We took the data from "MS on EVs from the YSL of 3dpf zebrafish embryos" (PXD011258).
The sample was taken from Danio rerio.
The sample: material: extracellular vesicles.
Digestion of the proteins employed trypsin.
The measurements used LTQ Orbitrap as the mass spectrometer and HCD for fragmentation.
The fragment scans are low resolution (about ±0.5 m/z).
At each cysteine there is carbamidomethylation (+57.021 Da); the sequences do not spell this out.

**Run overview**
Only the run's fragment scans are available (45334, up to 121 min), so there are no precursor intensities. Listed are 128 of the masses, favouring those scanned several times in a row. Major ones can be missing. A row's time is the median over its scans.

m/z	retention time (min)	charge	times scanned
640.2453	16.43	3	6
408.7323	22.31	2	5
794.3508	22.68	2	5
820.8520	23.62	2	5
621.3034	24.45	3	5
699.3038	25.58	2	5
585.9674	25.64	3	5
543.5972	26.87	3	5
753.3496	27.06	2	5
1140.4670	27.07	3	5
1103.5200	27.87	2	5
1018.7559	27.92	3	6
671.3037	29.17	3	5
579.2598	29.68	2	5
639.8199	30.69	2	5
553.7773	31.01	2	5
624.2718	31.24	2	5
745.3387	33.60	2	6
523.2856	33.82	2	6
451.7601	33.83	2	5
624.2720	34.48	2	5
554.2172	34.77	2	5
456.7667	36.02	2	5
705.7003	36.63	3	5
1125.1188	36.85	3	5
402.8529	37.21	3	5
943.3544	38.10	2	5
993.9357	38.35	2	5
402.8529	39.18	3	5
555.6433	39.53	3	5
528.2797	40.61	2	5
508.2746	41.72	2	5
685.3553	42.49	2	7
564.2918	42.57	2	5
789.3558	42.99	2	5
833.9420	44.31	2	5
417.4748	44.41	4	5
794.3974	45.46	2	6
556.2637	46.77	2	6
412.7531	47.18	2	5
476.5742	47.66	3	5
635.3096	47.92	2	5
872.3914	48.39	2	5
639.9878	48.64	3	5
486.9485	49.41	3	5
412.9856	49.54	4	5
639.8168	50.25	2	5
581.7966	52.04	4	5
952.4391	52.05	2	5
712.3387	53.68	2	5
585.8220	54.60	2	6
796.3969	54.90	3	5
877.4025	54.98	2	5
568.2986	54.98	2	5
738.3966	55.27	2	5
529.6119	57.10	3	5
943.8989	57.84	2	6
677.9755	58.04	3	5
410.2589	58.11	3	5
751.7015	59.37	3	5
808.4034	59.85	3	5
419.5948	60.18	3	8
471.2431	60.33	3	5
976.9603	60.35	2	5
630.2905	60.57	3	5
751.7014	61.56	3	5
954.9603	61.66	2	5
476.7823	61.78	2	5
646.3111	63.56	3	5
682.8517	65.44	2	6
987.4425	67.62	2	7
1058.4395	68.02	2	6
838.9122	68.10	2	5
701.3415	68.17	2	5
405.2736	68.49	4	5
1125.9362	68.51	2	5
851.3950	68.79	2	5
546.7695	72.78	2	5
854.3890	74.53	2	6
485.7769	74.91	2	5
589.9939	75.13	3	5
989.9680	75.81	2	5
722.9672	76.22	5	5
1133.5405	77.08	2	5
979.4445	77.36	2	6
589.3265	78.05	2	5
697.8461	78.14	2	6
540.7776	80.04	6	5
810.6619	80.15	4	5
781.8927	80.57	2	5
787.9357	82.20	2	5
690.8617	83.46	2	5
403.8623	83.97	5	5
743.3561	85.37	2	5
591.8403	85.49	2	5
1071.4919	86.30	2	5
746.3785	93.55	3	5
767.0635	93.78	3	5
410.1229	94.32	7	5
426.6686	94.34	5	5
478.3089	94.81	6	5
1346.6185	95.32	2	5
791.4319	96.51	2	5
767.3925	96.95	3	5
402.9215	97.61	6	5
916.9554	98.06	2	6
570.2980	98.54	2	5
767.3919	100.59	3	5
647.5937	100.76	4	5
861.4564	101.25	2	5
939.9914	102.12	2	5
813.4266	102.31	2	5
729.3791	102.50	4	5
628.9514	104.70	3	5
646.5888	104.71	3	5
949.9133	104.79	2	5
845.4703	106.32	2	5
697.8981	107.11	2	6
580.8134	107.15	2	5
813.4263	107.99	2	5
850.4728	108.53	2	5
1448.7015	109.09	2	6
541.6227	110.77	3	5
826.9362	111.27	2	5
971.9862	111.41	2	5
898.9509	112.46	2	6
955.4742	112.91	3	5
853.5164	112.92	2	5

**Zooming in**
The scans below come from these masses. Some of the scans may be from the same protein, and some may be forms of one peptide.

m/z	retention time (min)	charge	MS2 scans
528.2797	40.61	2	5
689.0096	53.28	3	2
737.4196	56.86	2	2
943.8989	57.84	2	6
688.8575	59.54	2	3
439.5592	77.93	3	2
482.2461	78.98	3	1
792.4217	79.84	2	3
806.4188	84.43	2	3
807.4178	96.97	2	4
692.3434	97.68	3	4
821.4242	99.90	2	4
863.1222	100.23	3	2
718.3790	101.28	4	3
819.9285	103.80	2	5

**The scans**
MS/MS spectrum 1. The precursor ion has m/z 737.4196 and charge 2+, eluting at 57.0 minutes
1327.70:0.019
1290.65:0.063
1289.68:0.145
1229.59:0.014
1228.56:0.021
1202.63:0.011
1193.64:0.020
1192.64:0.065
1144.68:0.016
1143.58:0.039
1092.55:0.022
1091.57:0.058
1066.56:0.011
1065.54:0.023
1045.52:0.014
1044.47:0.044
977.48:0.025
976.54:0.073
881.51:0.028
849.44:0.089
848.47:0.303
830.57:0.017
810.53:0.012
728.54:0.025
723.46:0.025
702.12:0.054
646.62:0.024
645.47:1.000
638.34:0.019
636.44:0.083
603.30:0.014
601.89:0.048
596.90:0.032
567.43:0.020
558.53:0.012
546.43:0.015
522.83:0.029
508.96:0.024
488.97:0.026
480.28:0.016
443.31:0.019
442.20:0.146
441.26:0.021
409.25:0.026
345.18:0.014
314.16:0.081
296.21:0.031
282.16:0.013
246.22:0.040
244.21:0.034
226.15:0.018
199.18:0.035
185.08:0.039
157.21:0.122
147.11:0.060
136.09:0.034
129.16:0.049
First choice: ALPTDKPLASAYVK, probability 0.99
Protein: a variant or close relative of Vitellogenin 1 (vtg1, Q1LWN2)
Fragment assignments: 147.11 [y1], 246.22 [y2], 409.25 [y3], 638.34 [y6], 848.47 [y8], 1091.57 [y10], 1192.64 [y11], 596.90 [y11++], 1289.68 [y12], 645.47 [y12++], 702.12 [y13++], 185.08 [b2], 282.16 [b3], 723.46 [b7], 1065.54 [b11], 1228.56 [b12], 1327.70 [b13], 129.16 [y1-H2O], 636.44 [y12-H2O++], 157.21 [a2], 728.54 [precursor-H2O++], 136.09 [Y immonium], 849.44 [y8 iso1], 1066.56 [b11 iso1], 1092.55 [y10 iso1], 1193.64 [y11 iso1], 1229.59 [b12 iso1], 1290.65 [y12 iso1]

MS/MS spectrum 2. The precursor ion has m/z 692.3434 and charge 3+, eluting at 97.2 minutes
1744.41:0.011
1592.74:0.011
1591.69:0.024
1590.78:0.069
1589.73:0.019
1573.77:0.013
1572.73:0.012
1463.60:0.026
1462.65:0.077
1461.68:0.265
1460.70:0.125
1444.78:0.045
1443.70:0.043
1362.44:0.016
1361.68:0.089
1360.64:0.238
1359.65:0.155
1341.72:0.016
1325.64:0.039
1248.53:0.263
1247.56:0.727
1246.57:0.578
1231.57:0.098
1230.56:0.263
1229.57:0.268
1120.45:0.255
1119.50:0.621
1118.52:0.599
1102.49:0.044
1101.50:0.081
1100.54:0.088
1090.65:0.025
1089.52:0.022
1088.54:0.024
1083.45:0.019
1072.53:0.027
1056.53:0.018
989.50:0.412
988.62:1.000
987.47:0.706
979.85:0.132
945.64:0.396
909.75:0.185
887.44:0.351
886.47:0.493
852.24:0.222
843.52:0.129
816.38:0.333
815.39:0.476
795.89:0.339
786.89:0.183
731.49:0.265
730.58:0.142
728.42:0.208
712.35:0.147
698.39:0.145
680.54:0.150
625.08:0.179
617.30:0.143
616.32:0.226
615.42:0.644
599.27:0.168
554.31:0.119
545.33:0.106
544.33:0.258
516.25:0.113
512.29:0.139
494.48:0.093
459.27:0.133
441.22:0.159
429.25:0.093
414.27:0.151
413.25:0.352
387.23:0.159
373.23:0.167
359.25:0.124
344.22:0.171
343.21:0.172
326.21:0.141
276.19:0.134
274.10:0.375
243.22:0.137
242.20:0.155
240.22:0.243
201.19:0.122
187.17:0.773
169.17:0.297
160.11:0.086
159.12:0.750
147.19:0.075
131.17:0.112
First choice: VSADLETIQMTASLAMHEK, probability 0.99
Protein: a variant or close relative of Vitellogenin 1 (vtg1, Q1LWN2)
Fragment assignments: 147.19 [y1], 276.19 [y2], 413.25 [y3], 544.33 [y4], 728.42 [y6], 815.39 [y7], 886.47 [y8], 987.47 [y9], 494.48 [y9++], 1118.52 [y10], 1246.57 [y11], 1359.65 [y12], 680.54 [y12++], 1589.73 [y14], 852.24 [y15++], 909.75 [y16++], 988.62 [y18++], 187.17 [b2], 373.23 [b4], 1088.54 [b10], 1100.54 [y10-H2O], 1229.57 [y11-NH3], 169.17 [b2-H2O], 240.22 [b3-H2O], 698.39 [b7-H2O], 159.12 [a2], 615.42 [b6 or y5], 1460.70 [y13 or b14], 545.33 [y4 iso1], 887.44 [y8 iso1]

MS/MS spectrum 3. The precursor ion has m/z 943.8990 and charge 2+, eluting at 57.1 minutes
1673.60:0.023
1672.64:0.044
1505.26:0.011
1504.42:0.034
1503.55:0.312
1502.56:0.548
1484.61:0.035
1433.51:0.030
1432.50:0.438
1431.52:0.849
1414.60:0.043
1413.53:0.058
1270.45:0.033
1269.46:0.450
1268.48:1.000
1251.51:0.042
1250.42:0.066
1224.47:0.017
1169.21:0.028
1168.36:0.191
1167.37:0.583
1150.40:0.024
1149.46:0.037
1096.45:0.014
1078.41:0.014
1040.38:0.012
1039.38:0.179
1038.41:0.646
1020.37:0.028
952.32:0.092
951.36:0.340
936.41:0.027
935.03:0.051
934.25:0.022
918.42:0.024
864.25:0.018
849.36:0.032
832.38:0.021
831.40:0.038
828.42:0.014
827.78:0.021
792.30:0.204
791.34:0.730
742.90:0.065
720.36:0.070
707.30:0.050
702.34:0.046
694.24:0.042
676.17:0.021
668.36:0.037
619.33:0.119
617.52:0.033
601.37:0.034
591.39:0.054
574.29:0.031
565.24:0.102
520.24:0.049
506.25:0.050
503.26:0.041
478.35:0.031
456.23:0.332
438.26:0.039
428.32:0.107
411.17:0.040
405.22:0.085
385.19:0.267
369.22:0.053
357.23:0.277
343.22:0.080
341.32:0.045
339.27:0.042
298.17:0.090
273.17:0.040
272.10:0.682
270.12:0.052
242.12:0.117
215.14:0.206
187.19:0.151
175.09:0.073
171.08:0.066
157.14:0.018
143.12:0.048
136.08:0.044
First choice: DVGLAYTESCPECTER, probability 0.99
Protein: a variant or close relative of Vitellogenin 1 (vtg1, Q1LWN2)
Fragment assignments: 175.09 [y1], 405.22 [y3], 565.24 [y4], 694.24 [y5], 791.34 [y6], 951.36 [y7], 1038.41 [y8], 1167.37 [y9], 1268.48 [y10], 1431.52 [y11], 1502.56 [y12], 1672.64 [y14], 215.14 [b2], 272.10 [b3], 385.19 [b4], 456.23 [b5], 619.33 [b6], 720.36 [b7], 849.36 [b8], 936.41 [b9], 1096.45 [b10], 157.14 [y1-H2O], 676.17 [y5-H2O], 934.25 [y7-NH3], 1020.37 [y8-H2O], 1149.46 [y9-H2O], 1250.42 [y10-H2O], 1413.53 [y11-H2O], 707.30 [y11-H2O++], 1484.61 [y12-H2O], 438.26 [b5-H2O], 601.37 [b6-H2O], 702.34 [b7-H2O], 831.40 [b8-H2O], 918.42 [b9-H2O], 1078.41 [b10-H2O], 187.19 [a2], 357.23 [a4], 428.32 [a5], 591.39 [a6], 935.03 [precursor-H2O++], 136.08 [Y immonium], 792.30 [y6 iso1], 952.32 [y7 iso1], 1039.38 [y8 iso1], 1168.36 [y9 iso1], 1269.46 [y10 iso1], 1432.50 [y11 iso1], 1503.55 [y12 iso1], 1673.60 [y14 iso1]

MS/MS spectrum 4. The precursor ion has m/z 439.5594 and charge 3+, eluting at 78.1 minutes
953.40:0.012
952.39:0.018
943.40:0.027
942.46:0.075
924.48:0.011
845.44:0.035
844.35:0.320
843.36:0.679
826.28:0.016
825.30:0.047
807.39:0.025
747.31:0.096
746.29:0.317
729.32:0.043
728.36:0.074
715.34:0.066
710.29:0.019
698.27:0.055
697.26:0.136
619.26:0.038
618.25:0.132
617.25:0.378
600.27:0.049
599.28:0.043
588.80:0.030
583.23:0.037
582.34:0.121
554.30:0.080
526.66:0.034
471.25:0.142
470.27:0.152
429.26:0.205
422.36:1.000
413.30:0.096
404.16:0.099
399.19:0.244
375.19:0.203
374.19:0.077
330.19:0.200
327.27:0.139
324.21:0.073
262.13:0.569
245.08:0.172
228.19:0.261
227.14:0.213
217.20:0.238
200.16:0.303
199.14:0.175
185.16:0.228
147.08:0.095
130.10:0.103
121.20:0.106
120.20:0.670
First choice: FNLVPEFAHDK, probability 0.99
Protein: Vitellogenin 1 (vtg1, Q1LWN2)
Fragment assignments: 147.08 [y1], 399.19 [y3], 200.16 [y3++], 470.27 [y4], 617.25 [y5], 746.29 [y6], 843.36 [y7], 422.36 [y7++], 942.46 [y8], 375.19 [b3], 130.10 [y1-NH3], 599.28 [y5-H2O], 600.27 [y5-NH3], 728.36 [y6-H2O], 825.30 [y7-H2O], 413.30 [y7-H2O++], 554.30 [b5-NH3], 245.08 [b2-NH3 or y2-NH3], 262.13 [y2 or b2], 120.20 [F immonium], 618.25 [y5 iso1], 747.31 [y6 iso1], 826.28 [y7-H2O iso1], 844.35 [y7 iso1], 943.40 [y8 iso1]

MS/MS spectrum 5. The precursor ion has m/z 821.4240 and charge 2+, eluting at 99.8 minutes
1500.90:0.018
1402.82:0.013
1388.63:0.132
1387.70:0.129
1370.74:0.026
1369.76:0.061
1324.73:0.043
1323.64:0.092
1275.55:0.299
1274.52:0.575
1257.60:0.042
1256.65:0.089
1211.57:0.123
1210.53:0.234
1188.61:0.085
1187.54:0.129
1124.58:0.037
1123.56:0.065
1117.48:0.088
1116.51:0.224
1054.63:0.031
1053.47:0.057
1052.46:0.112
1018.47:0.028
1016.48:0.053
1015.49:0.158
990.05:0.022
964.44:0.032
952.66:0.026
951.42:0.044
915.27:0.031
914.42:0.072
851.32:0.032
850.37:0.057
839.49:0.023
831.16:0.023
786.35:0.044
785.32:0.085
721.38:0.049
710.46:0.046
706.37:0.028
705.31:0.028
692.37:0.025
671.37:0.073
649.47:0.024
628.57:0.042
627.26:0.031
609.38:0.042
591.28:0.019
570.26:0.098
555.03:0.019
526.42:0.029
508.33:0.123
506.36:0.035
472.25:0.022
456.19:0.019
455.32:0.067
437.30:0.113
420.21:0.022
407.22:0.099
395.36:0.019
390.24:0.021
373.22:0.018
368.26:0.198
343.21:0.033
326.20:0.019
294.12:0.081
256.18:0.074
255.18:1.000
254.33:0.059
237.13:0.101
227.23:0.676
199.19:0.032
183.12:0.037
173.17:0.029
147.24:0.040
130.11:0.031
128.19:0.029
First choice: [Acetyl]-VLISATTENTYLM[Oxidation]K, probability 0.80
Protein: Vitellogenin 1 (vtg1, Q1LWN2), if the peptide is right
Fragment assignments: 147.24 [y1], 294.12 [y2], 407.22 [y3], 570.26 [y4], 671.37 [y5], 785.32 [y6], 914.42 [y7], 1015.49 [y8], 1116.51 [y9], 1187.54 [y10], 1274.52 [y11], 1387.70 [y12], 255.18 [b2], 368.26 [b3], 455.32 [b4], 526.42 [b5], 627.26 [b6], 130.11 [y1-NH3], 390.24 [y3-NH3], 1256.65 [y11-H2O], 1369.76 [y12-H2O], 237.13 [b2-H2O], 437.30 [b4-H2O], 508.33 [b5-H2O], 609.38 [b6-H2O], 710.46 [b7-H2O], 839.49 [b8-H2O], 227.23 [a2], 456.19 [b4 iso1], 786.35 [y6 iso1], 915.27 [y7 iso1], 1016.48 [y8 iso1], 1117.48 [y9 iso1], 1188.61 [y10 iso1], 1275.55 [y11 iso1], 1370.74 [y12-H2O iso1], 1388.63 [y12 iso1]

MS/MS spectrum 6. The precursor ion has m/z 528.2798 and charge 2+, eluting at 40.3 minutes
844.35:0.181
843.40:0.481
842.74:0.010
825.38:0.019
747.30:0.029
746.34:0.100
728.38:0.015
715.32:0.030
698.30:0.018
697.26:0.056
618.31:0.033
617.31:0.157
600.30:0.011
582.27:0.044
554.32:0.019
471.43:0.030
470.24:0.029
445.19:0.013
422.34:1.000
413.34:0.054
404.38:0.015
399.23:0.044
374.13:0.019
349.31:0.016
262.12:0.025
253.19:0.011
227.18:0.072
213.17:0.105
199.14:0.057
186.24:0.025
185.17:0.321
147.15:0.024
Compared with scan 4, this peptide measures about 261.11 Da lighter. Recurring here: scan 4's y1, y3, y4, y5, y6, y7 and y7++.
First choice: LVPEFAHDK, probability 0.99
Protein: Vitellogenin 1 (vtg1, Q1LWN2)
Fragment assignments: 147.15 [y1], 262.12 [y2], 399.23 [y3], 470.24 [y4], 617.31 [y5], 746.34 [y6], 843.40 [y7], 422.34 [y7++], 213.17 [b2], 728.38 [y6-H2O], 825.38 [y7-H2O], 413.34 [y7-H2O++], 185.17 [a2], 618.31 [y5 iso1], 747.30 [y6 iso1], 844.35 [y7 iso1]

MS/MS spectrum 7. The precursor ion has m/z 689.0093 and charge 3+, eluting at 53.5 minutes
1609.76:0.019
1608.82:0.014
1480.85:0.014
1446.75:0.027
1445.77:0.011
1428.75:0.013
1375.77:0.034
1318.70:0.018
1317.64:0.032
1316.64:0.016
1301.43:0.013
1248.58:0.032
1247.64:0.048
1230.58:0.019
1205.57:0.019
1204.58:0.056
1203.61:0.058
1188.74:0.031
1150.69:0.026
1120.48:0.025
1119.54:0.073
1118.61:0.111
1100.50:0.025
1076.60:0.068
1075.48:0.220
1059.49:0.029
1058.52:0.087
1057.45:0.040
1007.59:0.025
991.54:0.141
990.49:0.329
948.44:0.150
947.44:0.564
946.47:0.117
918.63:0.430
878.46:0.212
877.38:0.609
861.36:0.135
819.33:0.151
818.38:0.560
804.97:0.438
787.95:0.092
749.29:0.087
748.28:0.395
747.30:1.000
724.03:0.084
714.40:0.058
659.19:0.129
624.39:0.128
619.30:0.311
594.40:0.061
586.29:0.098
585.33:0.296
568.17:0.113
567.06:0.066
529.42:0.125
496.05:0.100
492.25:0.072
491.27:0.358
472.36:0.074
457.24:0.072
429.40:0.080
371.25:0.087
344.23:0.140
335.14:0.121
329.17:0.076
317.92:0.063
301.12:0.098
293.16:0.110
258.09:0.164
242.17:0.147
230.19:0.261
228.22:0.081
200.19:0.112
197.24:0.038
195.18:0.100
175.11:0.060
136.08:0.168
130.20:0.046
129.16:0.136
First choice: KTQNIYELQEAGAQGVCR, probability 0.99
Protein: a variant or close relative of Vitellogenin 1 (vtg1, Q1LWN2)
Fragment assignments: 175.11 [y1], 335.14 [y2], 491.27 [y4], 619.30 [y5], 747.30 [y7], 818.38 [y8], 947.44 [y9], 1075.48 [y10], 1188.74 [y11], 1317.64 [y12], 659.19 [y12++], 918.63 [y16++], 230.19 [b2], 472.36 [b4], 585.33 [b5], 293.16 [b5++], 877.38 [b7], 990.49 [b8], 496.05 [b8++], 1118.61 [b9], 1247.64 [b10], 624.39 [b10++], 1318.70 [b11], 1375.77 [b12], 1446.75 [b13], 724.03 [b13++], 787.95 [b14++], 1057.45 [y10-H2O], 529.42 [y10-H2O++], 1100.50 [b9-H2O], 1428.75 [b13-H2O], 136.08 [Y immonium], 492.25 [y4 iso1], 586.29 [b5 iso1], 748.28 [y7 iso1], 819.33 [y8 iso1], 878.46 [b7 iso1], 948.44 [y9 iso1], 991.54 [b8 iso1], 1076.60 [y10 iso1], 1119.54 [b9 iso1], 1248.58 [b10 iso1]

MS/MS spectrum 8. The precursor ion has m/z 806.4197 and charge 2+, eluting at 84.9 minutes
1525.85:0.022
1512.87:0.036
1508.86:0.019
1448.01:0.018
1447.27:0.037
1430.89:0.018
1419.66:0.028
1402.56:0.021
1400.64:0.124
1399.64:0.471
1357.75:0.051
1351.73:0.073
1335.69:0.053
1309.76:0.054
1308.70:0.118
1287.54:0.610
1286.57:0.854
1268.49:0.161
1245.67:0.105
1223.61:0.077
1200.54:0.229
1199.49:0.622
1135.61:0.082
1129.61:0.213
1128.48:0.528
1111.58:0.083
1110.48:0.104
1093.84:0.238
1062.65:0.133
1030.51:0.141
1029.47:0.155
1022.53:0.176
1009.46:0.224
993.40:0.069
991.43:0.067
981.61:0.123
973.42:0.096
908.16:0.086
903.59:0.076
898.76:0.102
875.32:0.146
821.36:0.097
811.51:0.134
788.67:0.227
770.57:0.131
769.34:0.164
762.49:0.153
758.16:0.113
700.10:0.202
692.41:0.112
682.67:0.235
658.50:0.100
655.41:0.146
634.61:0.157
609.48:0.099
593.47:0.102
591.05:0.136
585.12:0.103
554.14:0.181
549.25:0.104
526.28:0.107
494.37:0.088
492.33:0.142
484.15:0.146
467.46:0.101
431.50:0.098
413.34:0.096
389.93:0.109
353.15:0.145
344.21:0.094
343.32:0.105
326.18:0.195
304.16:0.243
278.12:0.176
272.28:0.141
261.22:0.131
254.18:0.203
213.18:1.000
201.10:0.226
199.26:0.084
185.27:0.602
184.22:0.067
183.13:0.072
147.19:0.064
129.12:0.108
First choice: VLISATT[Formyl]ENTYLMK, probability 0.70 / VLISAT[Formyl]TENTYLMK, probability 0.20
Protein: Vitellogenin 1 (vtg1, Q1LWN2)
Fragment assignments (top candidate): 147.19 [y1], 278.12 [y2], 554.14 [y4], 655.41 [y5], 769.34 [y6], 1128.48 [y9], 1199.49 [y10], 1286.57 [y11], 1399.64 [y12], 1512.87 [y13], 213.18 [b2], 326.18 [b3], 413.34 [b4], 484.15 [b5], 129.12 [y1-H2O], 1009.46 [y8-H2O], 1110.48 [y9-H2O], 185.27 [a2], 1111.58 [y9-H2O iso1], 1129.61 [y9 iso1], 1200.54 [y10 iso1], 1287.54 [y11 iso1], 1400.64 [y12 iso1]

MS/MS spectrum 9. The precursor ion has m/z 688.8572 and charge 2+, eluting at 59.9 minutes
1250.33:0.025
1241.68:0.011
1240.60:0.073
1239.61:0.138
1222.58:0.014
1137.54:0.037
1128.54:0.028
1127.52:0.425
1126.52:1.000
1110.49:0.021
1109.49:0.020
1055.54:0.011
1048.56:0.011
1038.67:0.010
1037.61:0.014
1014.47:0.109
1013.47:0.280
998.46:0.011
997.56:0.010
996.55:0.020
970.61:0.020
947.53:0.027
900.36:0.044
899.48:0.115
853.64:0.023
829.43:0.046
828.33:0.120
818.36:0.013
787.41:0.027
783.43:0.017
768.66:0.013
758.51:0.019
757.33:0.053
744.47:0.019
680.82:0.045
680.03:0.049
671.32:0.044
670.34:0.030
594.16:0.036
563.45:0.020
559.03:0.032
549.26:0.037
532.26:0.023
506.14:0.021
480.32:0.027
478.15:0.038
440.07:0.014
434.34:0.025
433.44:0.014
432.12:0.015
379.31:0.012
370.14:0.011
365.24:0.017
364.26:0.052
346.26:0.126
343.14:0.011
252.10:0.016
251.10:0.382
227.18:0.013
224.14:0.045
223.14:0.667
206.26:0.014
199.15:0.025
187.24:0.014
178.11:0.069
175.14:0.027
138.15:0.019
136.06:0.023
First choice: HILNAAYNTGFR, probability 0.99
Protein: a variant or close relative of Vitellogenin 1 (vtg1, Q1LWN2)
Fragment assignments: 175.14 [y1], 480.32 [y4], 594.16 [y5], 757.33 [y6], 828.33 [y7], 899.48 [y8], 1013.47 [y9], 1126.52 [y10], 1239.61 [y11], 251.10 [b2], 364.26 [b3], 478.15 [b4], 549.26 [b5], 998.46 [b9], 346.26 [b3-H2O], 532.26 [b5-NH3], 223.14 [a2], 680.03 [precursor-H2O++], 136.06 [Y immonium], 365.24 [b3 iso1], 758.51 [y6 iso1], 829.43 [y7 iso1], 900.36 [y8 iso1], 1014.47 [y9 iso1], 1127.52 [y10 iso1], 1240.60 [y11 iso1]

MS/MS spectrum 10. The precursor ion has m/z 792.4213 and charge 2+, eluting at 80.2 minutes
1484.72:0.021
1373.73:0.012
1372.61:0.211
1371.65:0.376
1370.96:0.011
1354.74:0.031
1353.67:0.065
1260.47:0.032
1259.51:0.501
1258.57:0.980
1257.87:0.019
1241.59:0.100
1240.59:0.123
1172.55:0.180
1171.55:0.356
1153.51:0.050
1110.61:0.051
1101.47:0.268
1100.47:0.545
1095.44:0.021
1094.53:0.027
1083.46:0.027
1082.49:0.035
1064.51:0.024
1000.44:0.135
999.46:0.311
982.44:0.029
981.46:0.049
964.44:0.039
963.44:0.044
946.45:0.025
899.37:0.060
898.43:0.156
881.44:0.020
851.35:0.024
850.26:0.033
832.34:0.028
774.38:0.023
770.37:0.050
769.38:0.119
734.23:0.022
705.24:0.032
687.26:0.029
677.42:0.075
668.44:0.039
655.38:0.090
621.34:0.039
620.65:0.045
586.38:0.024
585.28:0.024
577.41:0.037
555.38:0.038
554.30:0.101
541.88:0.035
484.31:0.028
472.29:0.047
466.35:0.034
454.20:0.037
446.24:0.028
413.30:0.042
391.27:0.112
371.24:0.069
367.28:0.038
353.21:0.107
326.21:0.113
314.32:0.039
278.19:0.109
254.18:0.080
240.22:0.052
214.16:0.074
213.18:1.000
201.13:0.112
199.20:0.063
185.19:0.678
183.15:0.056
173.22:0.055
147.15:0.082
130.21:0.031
First choice: VLISATTENTYLMK, probability 0.99
Protein: Vitellogenin 1 (vtg1, Q1LWN2)
Fragment assignments: 147.15 [y1], 278.19 [y2], 391.27 [y3], 554.30 [y4], 655.38 [y5], 769.38 [y6], 898.43 [y7], 999.46 [y8], 1100.47 [y9], 1171.55 [y10], 586.38 [y10++], 1258.57 [y11], 1371.65 [y12], 1484.72 [y13], 213.18 [b2], 326.21 [b3], 413.30 [b4], 484.31 [b5], 585.28 [b6], 881.44 [y7-NH3], 981.46 [y8-H2O], 1082.49 [y9-H2O], 1153.51 [y10-H2O], 1240.59 [y11-H2O], 1353.67 [y12-H2O], 466.35 [b5-H2O], 668.44 [b7-H2O], 185.19 [a2], 555.38 [y4 iso1], 770.37 [y6 iso1], 899.37 [y7 iso1], 1000.44 [y8 iso1], 1101.47 [y9 iso1], 1172.55 [y10 iso1], 1259.51 [y11 iso1], 1372.61 [y12 iso1]

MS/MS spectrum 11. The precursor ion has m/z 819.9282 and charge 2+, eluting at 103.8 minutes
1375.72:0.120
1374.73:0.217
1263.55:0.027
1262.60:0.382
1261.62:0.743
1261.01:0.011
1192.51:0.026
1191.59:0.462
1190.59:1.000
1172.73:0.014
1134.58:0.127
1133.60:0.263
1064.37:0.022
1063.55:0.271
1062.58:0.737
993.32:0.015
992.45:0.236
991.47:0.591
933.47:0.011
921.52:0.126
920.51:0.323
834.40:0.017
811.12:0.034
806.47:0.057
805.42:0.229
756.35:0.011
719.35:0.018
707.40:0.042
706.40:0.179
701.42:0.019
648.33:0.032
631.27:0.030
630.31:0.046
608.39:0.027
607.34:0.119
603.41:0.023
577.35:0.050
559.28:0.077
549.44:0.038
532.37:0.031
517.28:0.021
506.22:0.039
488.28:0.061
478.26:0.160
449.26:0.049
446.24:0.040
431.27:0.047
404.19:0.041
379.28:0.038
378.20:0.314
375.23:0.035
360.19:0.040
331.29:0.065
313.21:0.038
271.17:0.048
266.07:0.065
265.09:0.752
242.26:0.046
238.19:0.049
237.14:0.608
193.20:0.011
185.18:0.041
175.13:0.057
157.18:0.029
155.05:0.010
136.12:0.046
First choice: TYLAGAAADVVEFGVR, probability 0.99
Protein: a variant or close relative of Vitellogenin 1 (vtg1, Q1LWN2)
Fragment assignments: 175.13 [y1], 331.29 [y3], 478.26 [y4], 607.34 [y5], 706.40 [y6], 805.42 [y7], 920.51 [y8], 991.47 [y9], 1062.58 [y10], 1133.60 [y11], 1190.59 [y12], 1261.62 [y13], 1374.73 [y14], 265.09 [b2], 378.20 [b3], 449.26 [b4], 506.22 [b5], 577.35 [b6], 648.33 [b7], 719.35 [b8], 834.40 [b9], 933.47 [b10], 157.18 [y1-H2O], 313.21 [y3-H2O], 360.19 [b3-H2O], 431.27 [b4-H2O], 488.28 [b5-H2O], 559.28 [b6-H2O], 630.31 [b7-H2O], 701.42 [b8-H2O], 237.14 [a2], 549.44 [a6], 811.12 [precursor-H2O++], 136.12 [Y immonium], 379.28 [b3 iso1], 608.39 [y5 iso1], 707.40 [y6 iso1], 921.52 [y8 iso1], 992.45 [y9 iso1], 1063.55 [y10 iso1], 1134.58 [y11 iso1], 1191.59 [y12 iso1], 1262.60 [y13 iso1], 1375.72 [y14 iso1]

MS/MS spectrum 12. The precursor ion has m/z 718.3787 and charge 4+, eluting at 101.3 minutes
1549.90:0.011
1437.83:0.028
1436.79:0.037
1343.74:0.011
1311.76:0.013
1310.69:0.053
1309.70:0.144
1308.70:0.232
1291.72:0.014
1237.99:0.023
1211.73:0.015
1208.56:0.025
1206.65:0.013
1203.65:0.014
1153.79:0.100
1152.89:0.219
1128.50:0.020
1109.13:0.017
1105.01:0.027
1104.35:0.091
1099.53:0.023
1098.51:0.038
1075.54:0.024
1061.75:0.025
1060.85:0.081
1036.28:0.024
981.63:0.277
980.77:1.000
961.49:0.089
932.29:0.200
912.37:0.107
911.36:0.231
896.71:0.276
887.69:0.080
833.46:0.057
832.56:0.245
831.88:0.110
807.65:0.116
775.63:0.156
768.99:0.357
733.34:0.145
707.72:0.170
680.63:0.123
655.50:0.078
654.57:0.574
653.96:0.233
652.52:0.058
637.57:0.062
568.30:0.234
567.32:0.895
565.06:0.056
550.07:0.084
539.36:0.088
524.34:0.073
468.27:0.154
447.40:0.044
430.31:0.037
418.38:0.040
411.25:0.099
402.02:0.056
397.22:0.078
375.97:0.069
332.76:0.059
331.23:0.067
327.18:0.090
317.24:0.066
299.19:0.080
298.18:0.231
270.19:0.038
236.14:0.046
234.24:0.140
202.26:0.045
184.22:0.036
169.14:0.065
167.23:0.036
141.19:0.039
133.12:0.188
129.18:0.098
First choice: HCVAVPSCPAELLKPIHEITAEAISK, probability 0.99
Protein: a variant or close relative of Vitellogenin 1 (vtg1, Q1LWN2)
Fragment assignments: 234.24 [y2], 418.38 [y4], 832.56 [y8], 961.49 [y9], 1098.51 [y10], 550.07 [y10++], 1211.73 [y11], 1308.70 [y12], 1436.79 [y13], 1549.90 [y14], 775.63 [y14++], 831.88 [y15++], 896.71 [y16++], 932.29 [y17++], 980.77 [y18++], 1060.85 [y19++], 707.72 [y19+++], 1104.35 [y20++], 1152.89 [y21++], 768.99 [y21+++], 1237.99 [y23++], 298.18 [b2], 397.22 [b3], 468.27 [b4], 567.32 [b5], 332.76 [b6++], 911.36 [b8], 1208.56 [b11], 680.63 [b18+++], 129.18 [y1-H2O], 733.34 [b7-H2O], 270.19 [a2], 539.36 [a5], 568.30 [b5 iso1], 833.46 [y8 iso1], 912.37 [b8 iso1], 1099.53 [y10 iso1], 1309.70 [y12 iso1], 1437.83 [y13 iso1]

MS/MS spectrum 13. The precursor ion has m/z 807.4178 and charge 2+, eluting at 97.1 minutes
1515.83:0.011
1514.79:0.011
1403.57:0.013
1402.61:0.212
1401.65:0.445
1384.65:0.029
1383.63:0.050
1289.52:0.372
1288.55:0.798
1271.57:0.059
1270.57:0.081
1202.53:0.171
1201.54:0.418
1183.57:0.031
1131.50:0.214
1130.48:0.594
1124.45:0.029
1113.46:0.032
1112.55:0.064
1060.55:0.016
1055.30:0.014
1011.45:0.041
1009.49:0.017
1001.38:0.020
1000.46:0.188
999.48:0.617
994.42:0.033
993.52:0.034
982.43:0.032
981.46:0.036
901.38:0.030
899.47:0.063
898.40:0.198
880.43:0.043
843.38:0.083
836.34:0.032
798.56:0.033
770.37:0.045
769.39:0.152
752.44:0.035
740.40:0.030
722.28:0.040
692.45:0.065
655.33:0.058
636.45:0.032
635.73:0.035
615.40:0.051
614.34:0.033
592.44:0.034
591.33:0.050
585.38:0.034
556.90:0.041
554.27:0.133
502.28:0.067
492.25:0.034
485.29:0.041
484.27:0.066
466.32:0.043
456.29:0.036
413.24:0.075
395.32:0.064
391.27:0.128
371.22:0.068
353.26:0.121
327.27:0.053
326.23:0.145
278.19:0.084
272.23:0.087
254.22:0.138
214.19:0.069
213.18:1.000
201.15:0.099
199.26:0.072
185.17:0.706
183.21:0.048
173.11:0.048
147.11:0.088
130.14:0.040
First choice: VLLSAMTENTYLMK, probability 0.99
Protein: a variant or close relative of Vitellogenin 1 (vtg1, Q1LWN2)
Fragment assignments: 147.11 [y1], 278.19 [y2], 391.27 [y3], 554.27 [y4], 655.33 [y5], 769.39 [y6], 898.40 [y7], 999.48 [y8], 1130.48 [y9], 1201.54 [y10], 1288.55 [y11], 1401.65 [y12], 1514.79 [y13], 213.18 [b2], 326.23 [b3], 413.24 [b4], 484.27 [b5], 615.40 [b6], 1060.55 [b10], 130.14 [y1-NH3], 752.44 [y6-NH3], 880.43 [y7-H2O], 981.46 [y8-H2O], 1112.55 [y9-H2O], 1183.57 [y10-H2O], 1270.57 [y11-H2O], 1383.63 [y12-H2O], 395.32 [b4-H2O], 466.32 [b5-H2O], 185.17 [a2], 456.29 [a5], 798.56 [precursor-H2O++], 770.37 [y6 iso1], 899.47 [y7 iso1], 1000.46 [y8 iso1], 1131.50 [y9 iso1], 1202.53 [y10 iso1], 1289.52 [y11 iso1], 1402.61 [y12 iso1], 1515.83 [y13 iso1]

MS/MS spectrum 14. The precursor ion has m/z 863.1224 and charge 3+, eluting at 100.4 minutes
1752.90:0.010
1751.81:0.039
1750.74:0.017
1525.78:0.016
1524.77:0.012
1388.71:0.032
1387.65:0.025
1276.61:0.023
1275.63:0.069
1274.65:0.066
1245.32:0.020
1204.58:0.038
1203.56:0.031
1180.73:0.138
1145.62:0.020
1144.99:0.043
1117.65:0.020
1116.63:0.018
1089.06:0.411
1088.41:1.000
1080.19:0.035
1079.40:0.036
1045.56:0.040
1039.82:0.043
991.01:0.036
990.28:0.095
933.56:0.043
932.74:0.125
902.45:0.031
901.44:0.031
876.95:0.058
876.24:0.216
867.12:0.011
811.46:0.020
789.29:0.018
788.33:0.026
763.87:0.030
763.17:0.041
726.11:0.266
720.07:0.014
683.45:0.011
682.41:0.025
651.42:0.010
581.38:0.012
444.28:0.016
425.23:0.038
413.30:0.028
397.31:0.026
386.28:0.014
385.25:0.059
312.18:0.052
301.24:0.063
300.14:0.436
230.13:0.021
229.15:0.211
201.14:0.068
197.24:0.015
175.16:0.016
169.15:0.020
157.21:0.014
First choice: VEALPVDLPEHIASASFETHAVVR, probability 0.99
Protein: a variant or close relative of Vitellogenin 1 (vtg1, Q1LWN2)
Fragment assignments: 175.16 [y1], 444.28 [y4], 581.38 [y5], 682.41 [y6], 811.46 [y7], 1116.63 [y10], 1203.56 [y11], 1274.65 [y12], 1387.65 [y13], 876.24 [y16++], 932.74 [y17++], 990.28 [y18++], 1039.82 [y19++], 1088.41 [y20++], 726.11 [y20+++], 1144.99 [y21++], 229.15 [b2], 300.14 [b3], 413.30 [b4], 201.14 [a2], 385.25 [a4], 683.45 [y6 iso1]

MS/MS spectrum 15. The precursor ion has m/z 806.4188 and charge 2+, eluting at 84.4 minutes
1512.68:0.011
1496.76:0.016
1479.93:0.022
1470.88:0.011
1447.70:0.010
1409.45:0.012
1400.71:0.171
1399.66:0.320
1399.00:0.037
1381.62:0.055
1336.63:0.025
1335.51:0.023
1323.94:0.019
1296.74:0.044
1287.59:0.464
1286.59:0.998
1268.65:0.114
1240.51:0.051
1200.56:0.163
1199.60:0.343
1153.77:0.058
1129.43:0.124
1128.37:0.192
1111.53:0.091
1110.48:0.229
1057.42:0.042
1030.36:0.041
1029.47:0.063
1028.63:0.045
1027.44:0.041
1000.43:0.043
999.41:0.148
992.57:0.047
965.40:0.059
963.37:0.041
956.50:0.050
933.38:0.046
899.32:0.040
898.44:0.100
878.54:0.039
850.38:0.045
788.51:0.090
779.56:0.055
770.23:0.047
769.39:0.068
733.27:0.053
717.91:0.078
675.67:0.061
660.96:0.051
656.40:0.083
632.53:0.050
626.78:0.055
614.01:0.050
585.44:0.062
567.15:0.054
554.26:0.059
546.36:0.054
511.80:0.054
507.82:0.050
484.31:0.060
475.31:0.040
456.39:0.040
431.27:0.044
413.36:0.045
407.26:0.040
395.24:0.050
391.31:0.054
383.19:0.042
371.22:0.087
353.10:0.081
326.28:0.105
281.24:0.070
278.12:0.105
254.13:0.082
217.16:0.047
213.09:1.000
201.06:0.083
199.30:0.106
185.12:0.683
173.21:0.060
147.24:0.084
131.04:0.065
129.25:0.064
Against scan 10, this peptide measures about 28.00 Da heavier. Shared peaks include that scan's b5, b6, y1, y2, y3, y4, y6 and y7. Moved by the same mass: that scan's y8 to 1027.44, y9 to 1128.37, y10 to 1199.60, y11 to 1286.59, y12 to 1399.66.
First choice: VLISATT[Formyl]ENTYLMK, probability 0.65 / VLISAT[Formyl]TENTYLMK, probability 0.25
Protein: Vitellogenin 1 (vtg1, Q1LWN2)
Fragment assignments (top candidate): 147.24 [y1], 278.12 [y2], 391.31 [y3], 554.26 [y4], 769.39 [y6], 898.44 [y7], 1027.44 [y8], 1128.37 [y9], 1199.60 [y10], 1286.59 [y11], 1399.66 [y12], 213.09 [b2], 326.28 [b3], 413.36 [b4], 484.31 [b5], 585.44 [b6], 1110.48 [y9-H2O], 1268.65 [y11-H2O], 1381.62 [y12-H2O], 395.24 [b4-H2O], 1447.70 [b13-H2O], 185.12 [a2], 456.39 [a5], 899.32 [y7 iso1], 1129.43 [y9 iso1], 1200.56 [y10 iso1], 1287.59 [y11 iso1], 1400.71 [y12 iso1]

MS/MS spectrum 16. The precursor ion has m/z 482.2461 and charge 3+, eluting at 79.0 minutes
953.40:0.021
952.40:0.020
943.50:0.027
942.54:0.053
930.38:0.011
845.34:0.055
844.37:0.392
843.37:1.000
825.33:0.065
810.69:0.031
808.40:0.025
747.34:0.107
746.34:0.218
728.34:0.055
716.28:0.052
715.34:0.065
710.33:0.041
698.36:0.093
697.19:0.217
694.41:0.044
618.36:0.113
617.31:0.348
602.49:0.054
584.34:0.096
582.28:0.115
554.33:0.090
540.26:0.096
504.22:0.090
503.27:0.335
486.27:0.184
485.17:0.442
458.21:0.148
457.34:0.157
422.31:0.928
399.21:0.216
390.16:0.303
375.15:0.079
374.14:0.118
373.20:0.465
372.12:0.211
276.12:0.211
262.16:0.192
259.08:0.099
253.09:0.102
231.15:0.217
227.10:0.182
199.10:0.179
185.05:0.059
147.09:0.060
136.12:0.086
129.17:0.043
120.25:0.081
Against scan 4, the neutral mass is about 128.06 Da heavier. Recurring here: scan 4's y1, y3, y5, y6, y7, y7++ and y8. Moved by the same mass: that scan's b3 to 503.27 (b4 here).
First choice: QFNLVPEFAHDK, probability 0.99
Protein: Vitellogenin 1 (vtg1, Q1LWN2)
Fragment assignments: 147.09 [y1], 262.16 [y2], 399.21 [y3], 617.31 [y5], 746.34 [y6], 843.37 [y7], 422.31 [y7++], 942.54 [y8], 276.12 [b2], 390.16 [b3], 503.27 [b4], 602.49 [b5], 129.17 [y1-H2O], 728.34 [y6-H2O], 825.33 [y7-H2O], 259.08 [b2-NH3], 372.12 [b3-H2O], 485.17 [b4-H2O], 584.34 [b5-H2O], 373.20 [b3-NH3 or y6++], 504.22 [b4 iso1], 618.36 [y5 iso1], 747.34 [y6 iso1], 844.37 [y7 iso1], 943.50 [y8 iso1]

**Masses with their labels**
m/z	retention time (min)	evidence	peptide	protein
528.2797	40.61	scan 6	LVPEFAHDK	vtg1
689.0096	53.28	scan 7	KTQNIYELQEAGAQGVCR	a variant or close relative of vtg1
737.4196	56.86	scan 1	ALPTDKPLASAYVK	a variant or close relative of vtg1
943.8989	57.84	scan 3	DVGLAYTESCPECTER	a variant or close relative of vtg1
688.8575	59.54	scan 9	HILNAAYNTGFR	a variant or close relative of vtg1
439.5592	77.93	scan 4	FNLVPEFAHDK	vtg1
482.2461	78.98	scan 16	QFNLVPEFAHDK	vtg1
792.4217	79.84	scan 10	VLISATTENTYLMK	vtg1
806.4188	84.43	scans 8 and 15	VLISATT[Formyl]ENTYLMK (site uncertain)	vtg1
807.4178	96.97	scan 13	VLLSAMTENTYLMK	a variant or close relative of vtg1
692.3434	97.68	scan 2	VSADLETIQMTASLAMHEK	a variant or close relative of vtg1
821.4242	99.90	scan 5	[Acetyl]-VLISATTENTYLM[Oxidation]K (uncertain)	vtg1, if the peptide is right
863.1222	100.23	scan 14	VEALPVDLPEHIASASFETHAVVR	a variant or close relative of vtg1
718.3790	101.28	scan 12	HCVAVPSCPAELLKPIHEITAEAISK	a variant or close relative of vtg1
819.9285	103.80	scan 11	TYLAGAAADVVEFGVR	a variant or close relative of vtg1

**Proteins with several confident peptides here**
- Scans 1, 2, 3, 4, 6, 7, 8, 9, 10, 11, 12, 13, 14, 15 and 16: 13 peptides of Vitellogenin 1 (vtg1, Q1LWN2) or of its close relatives. Scan 5 may belong here too.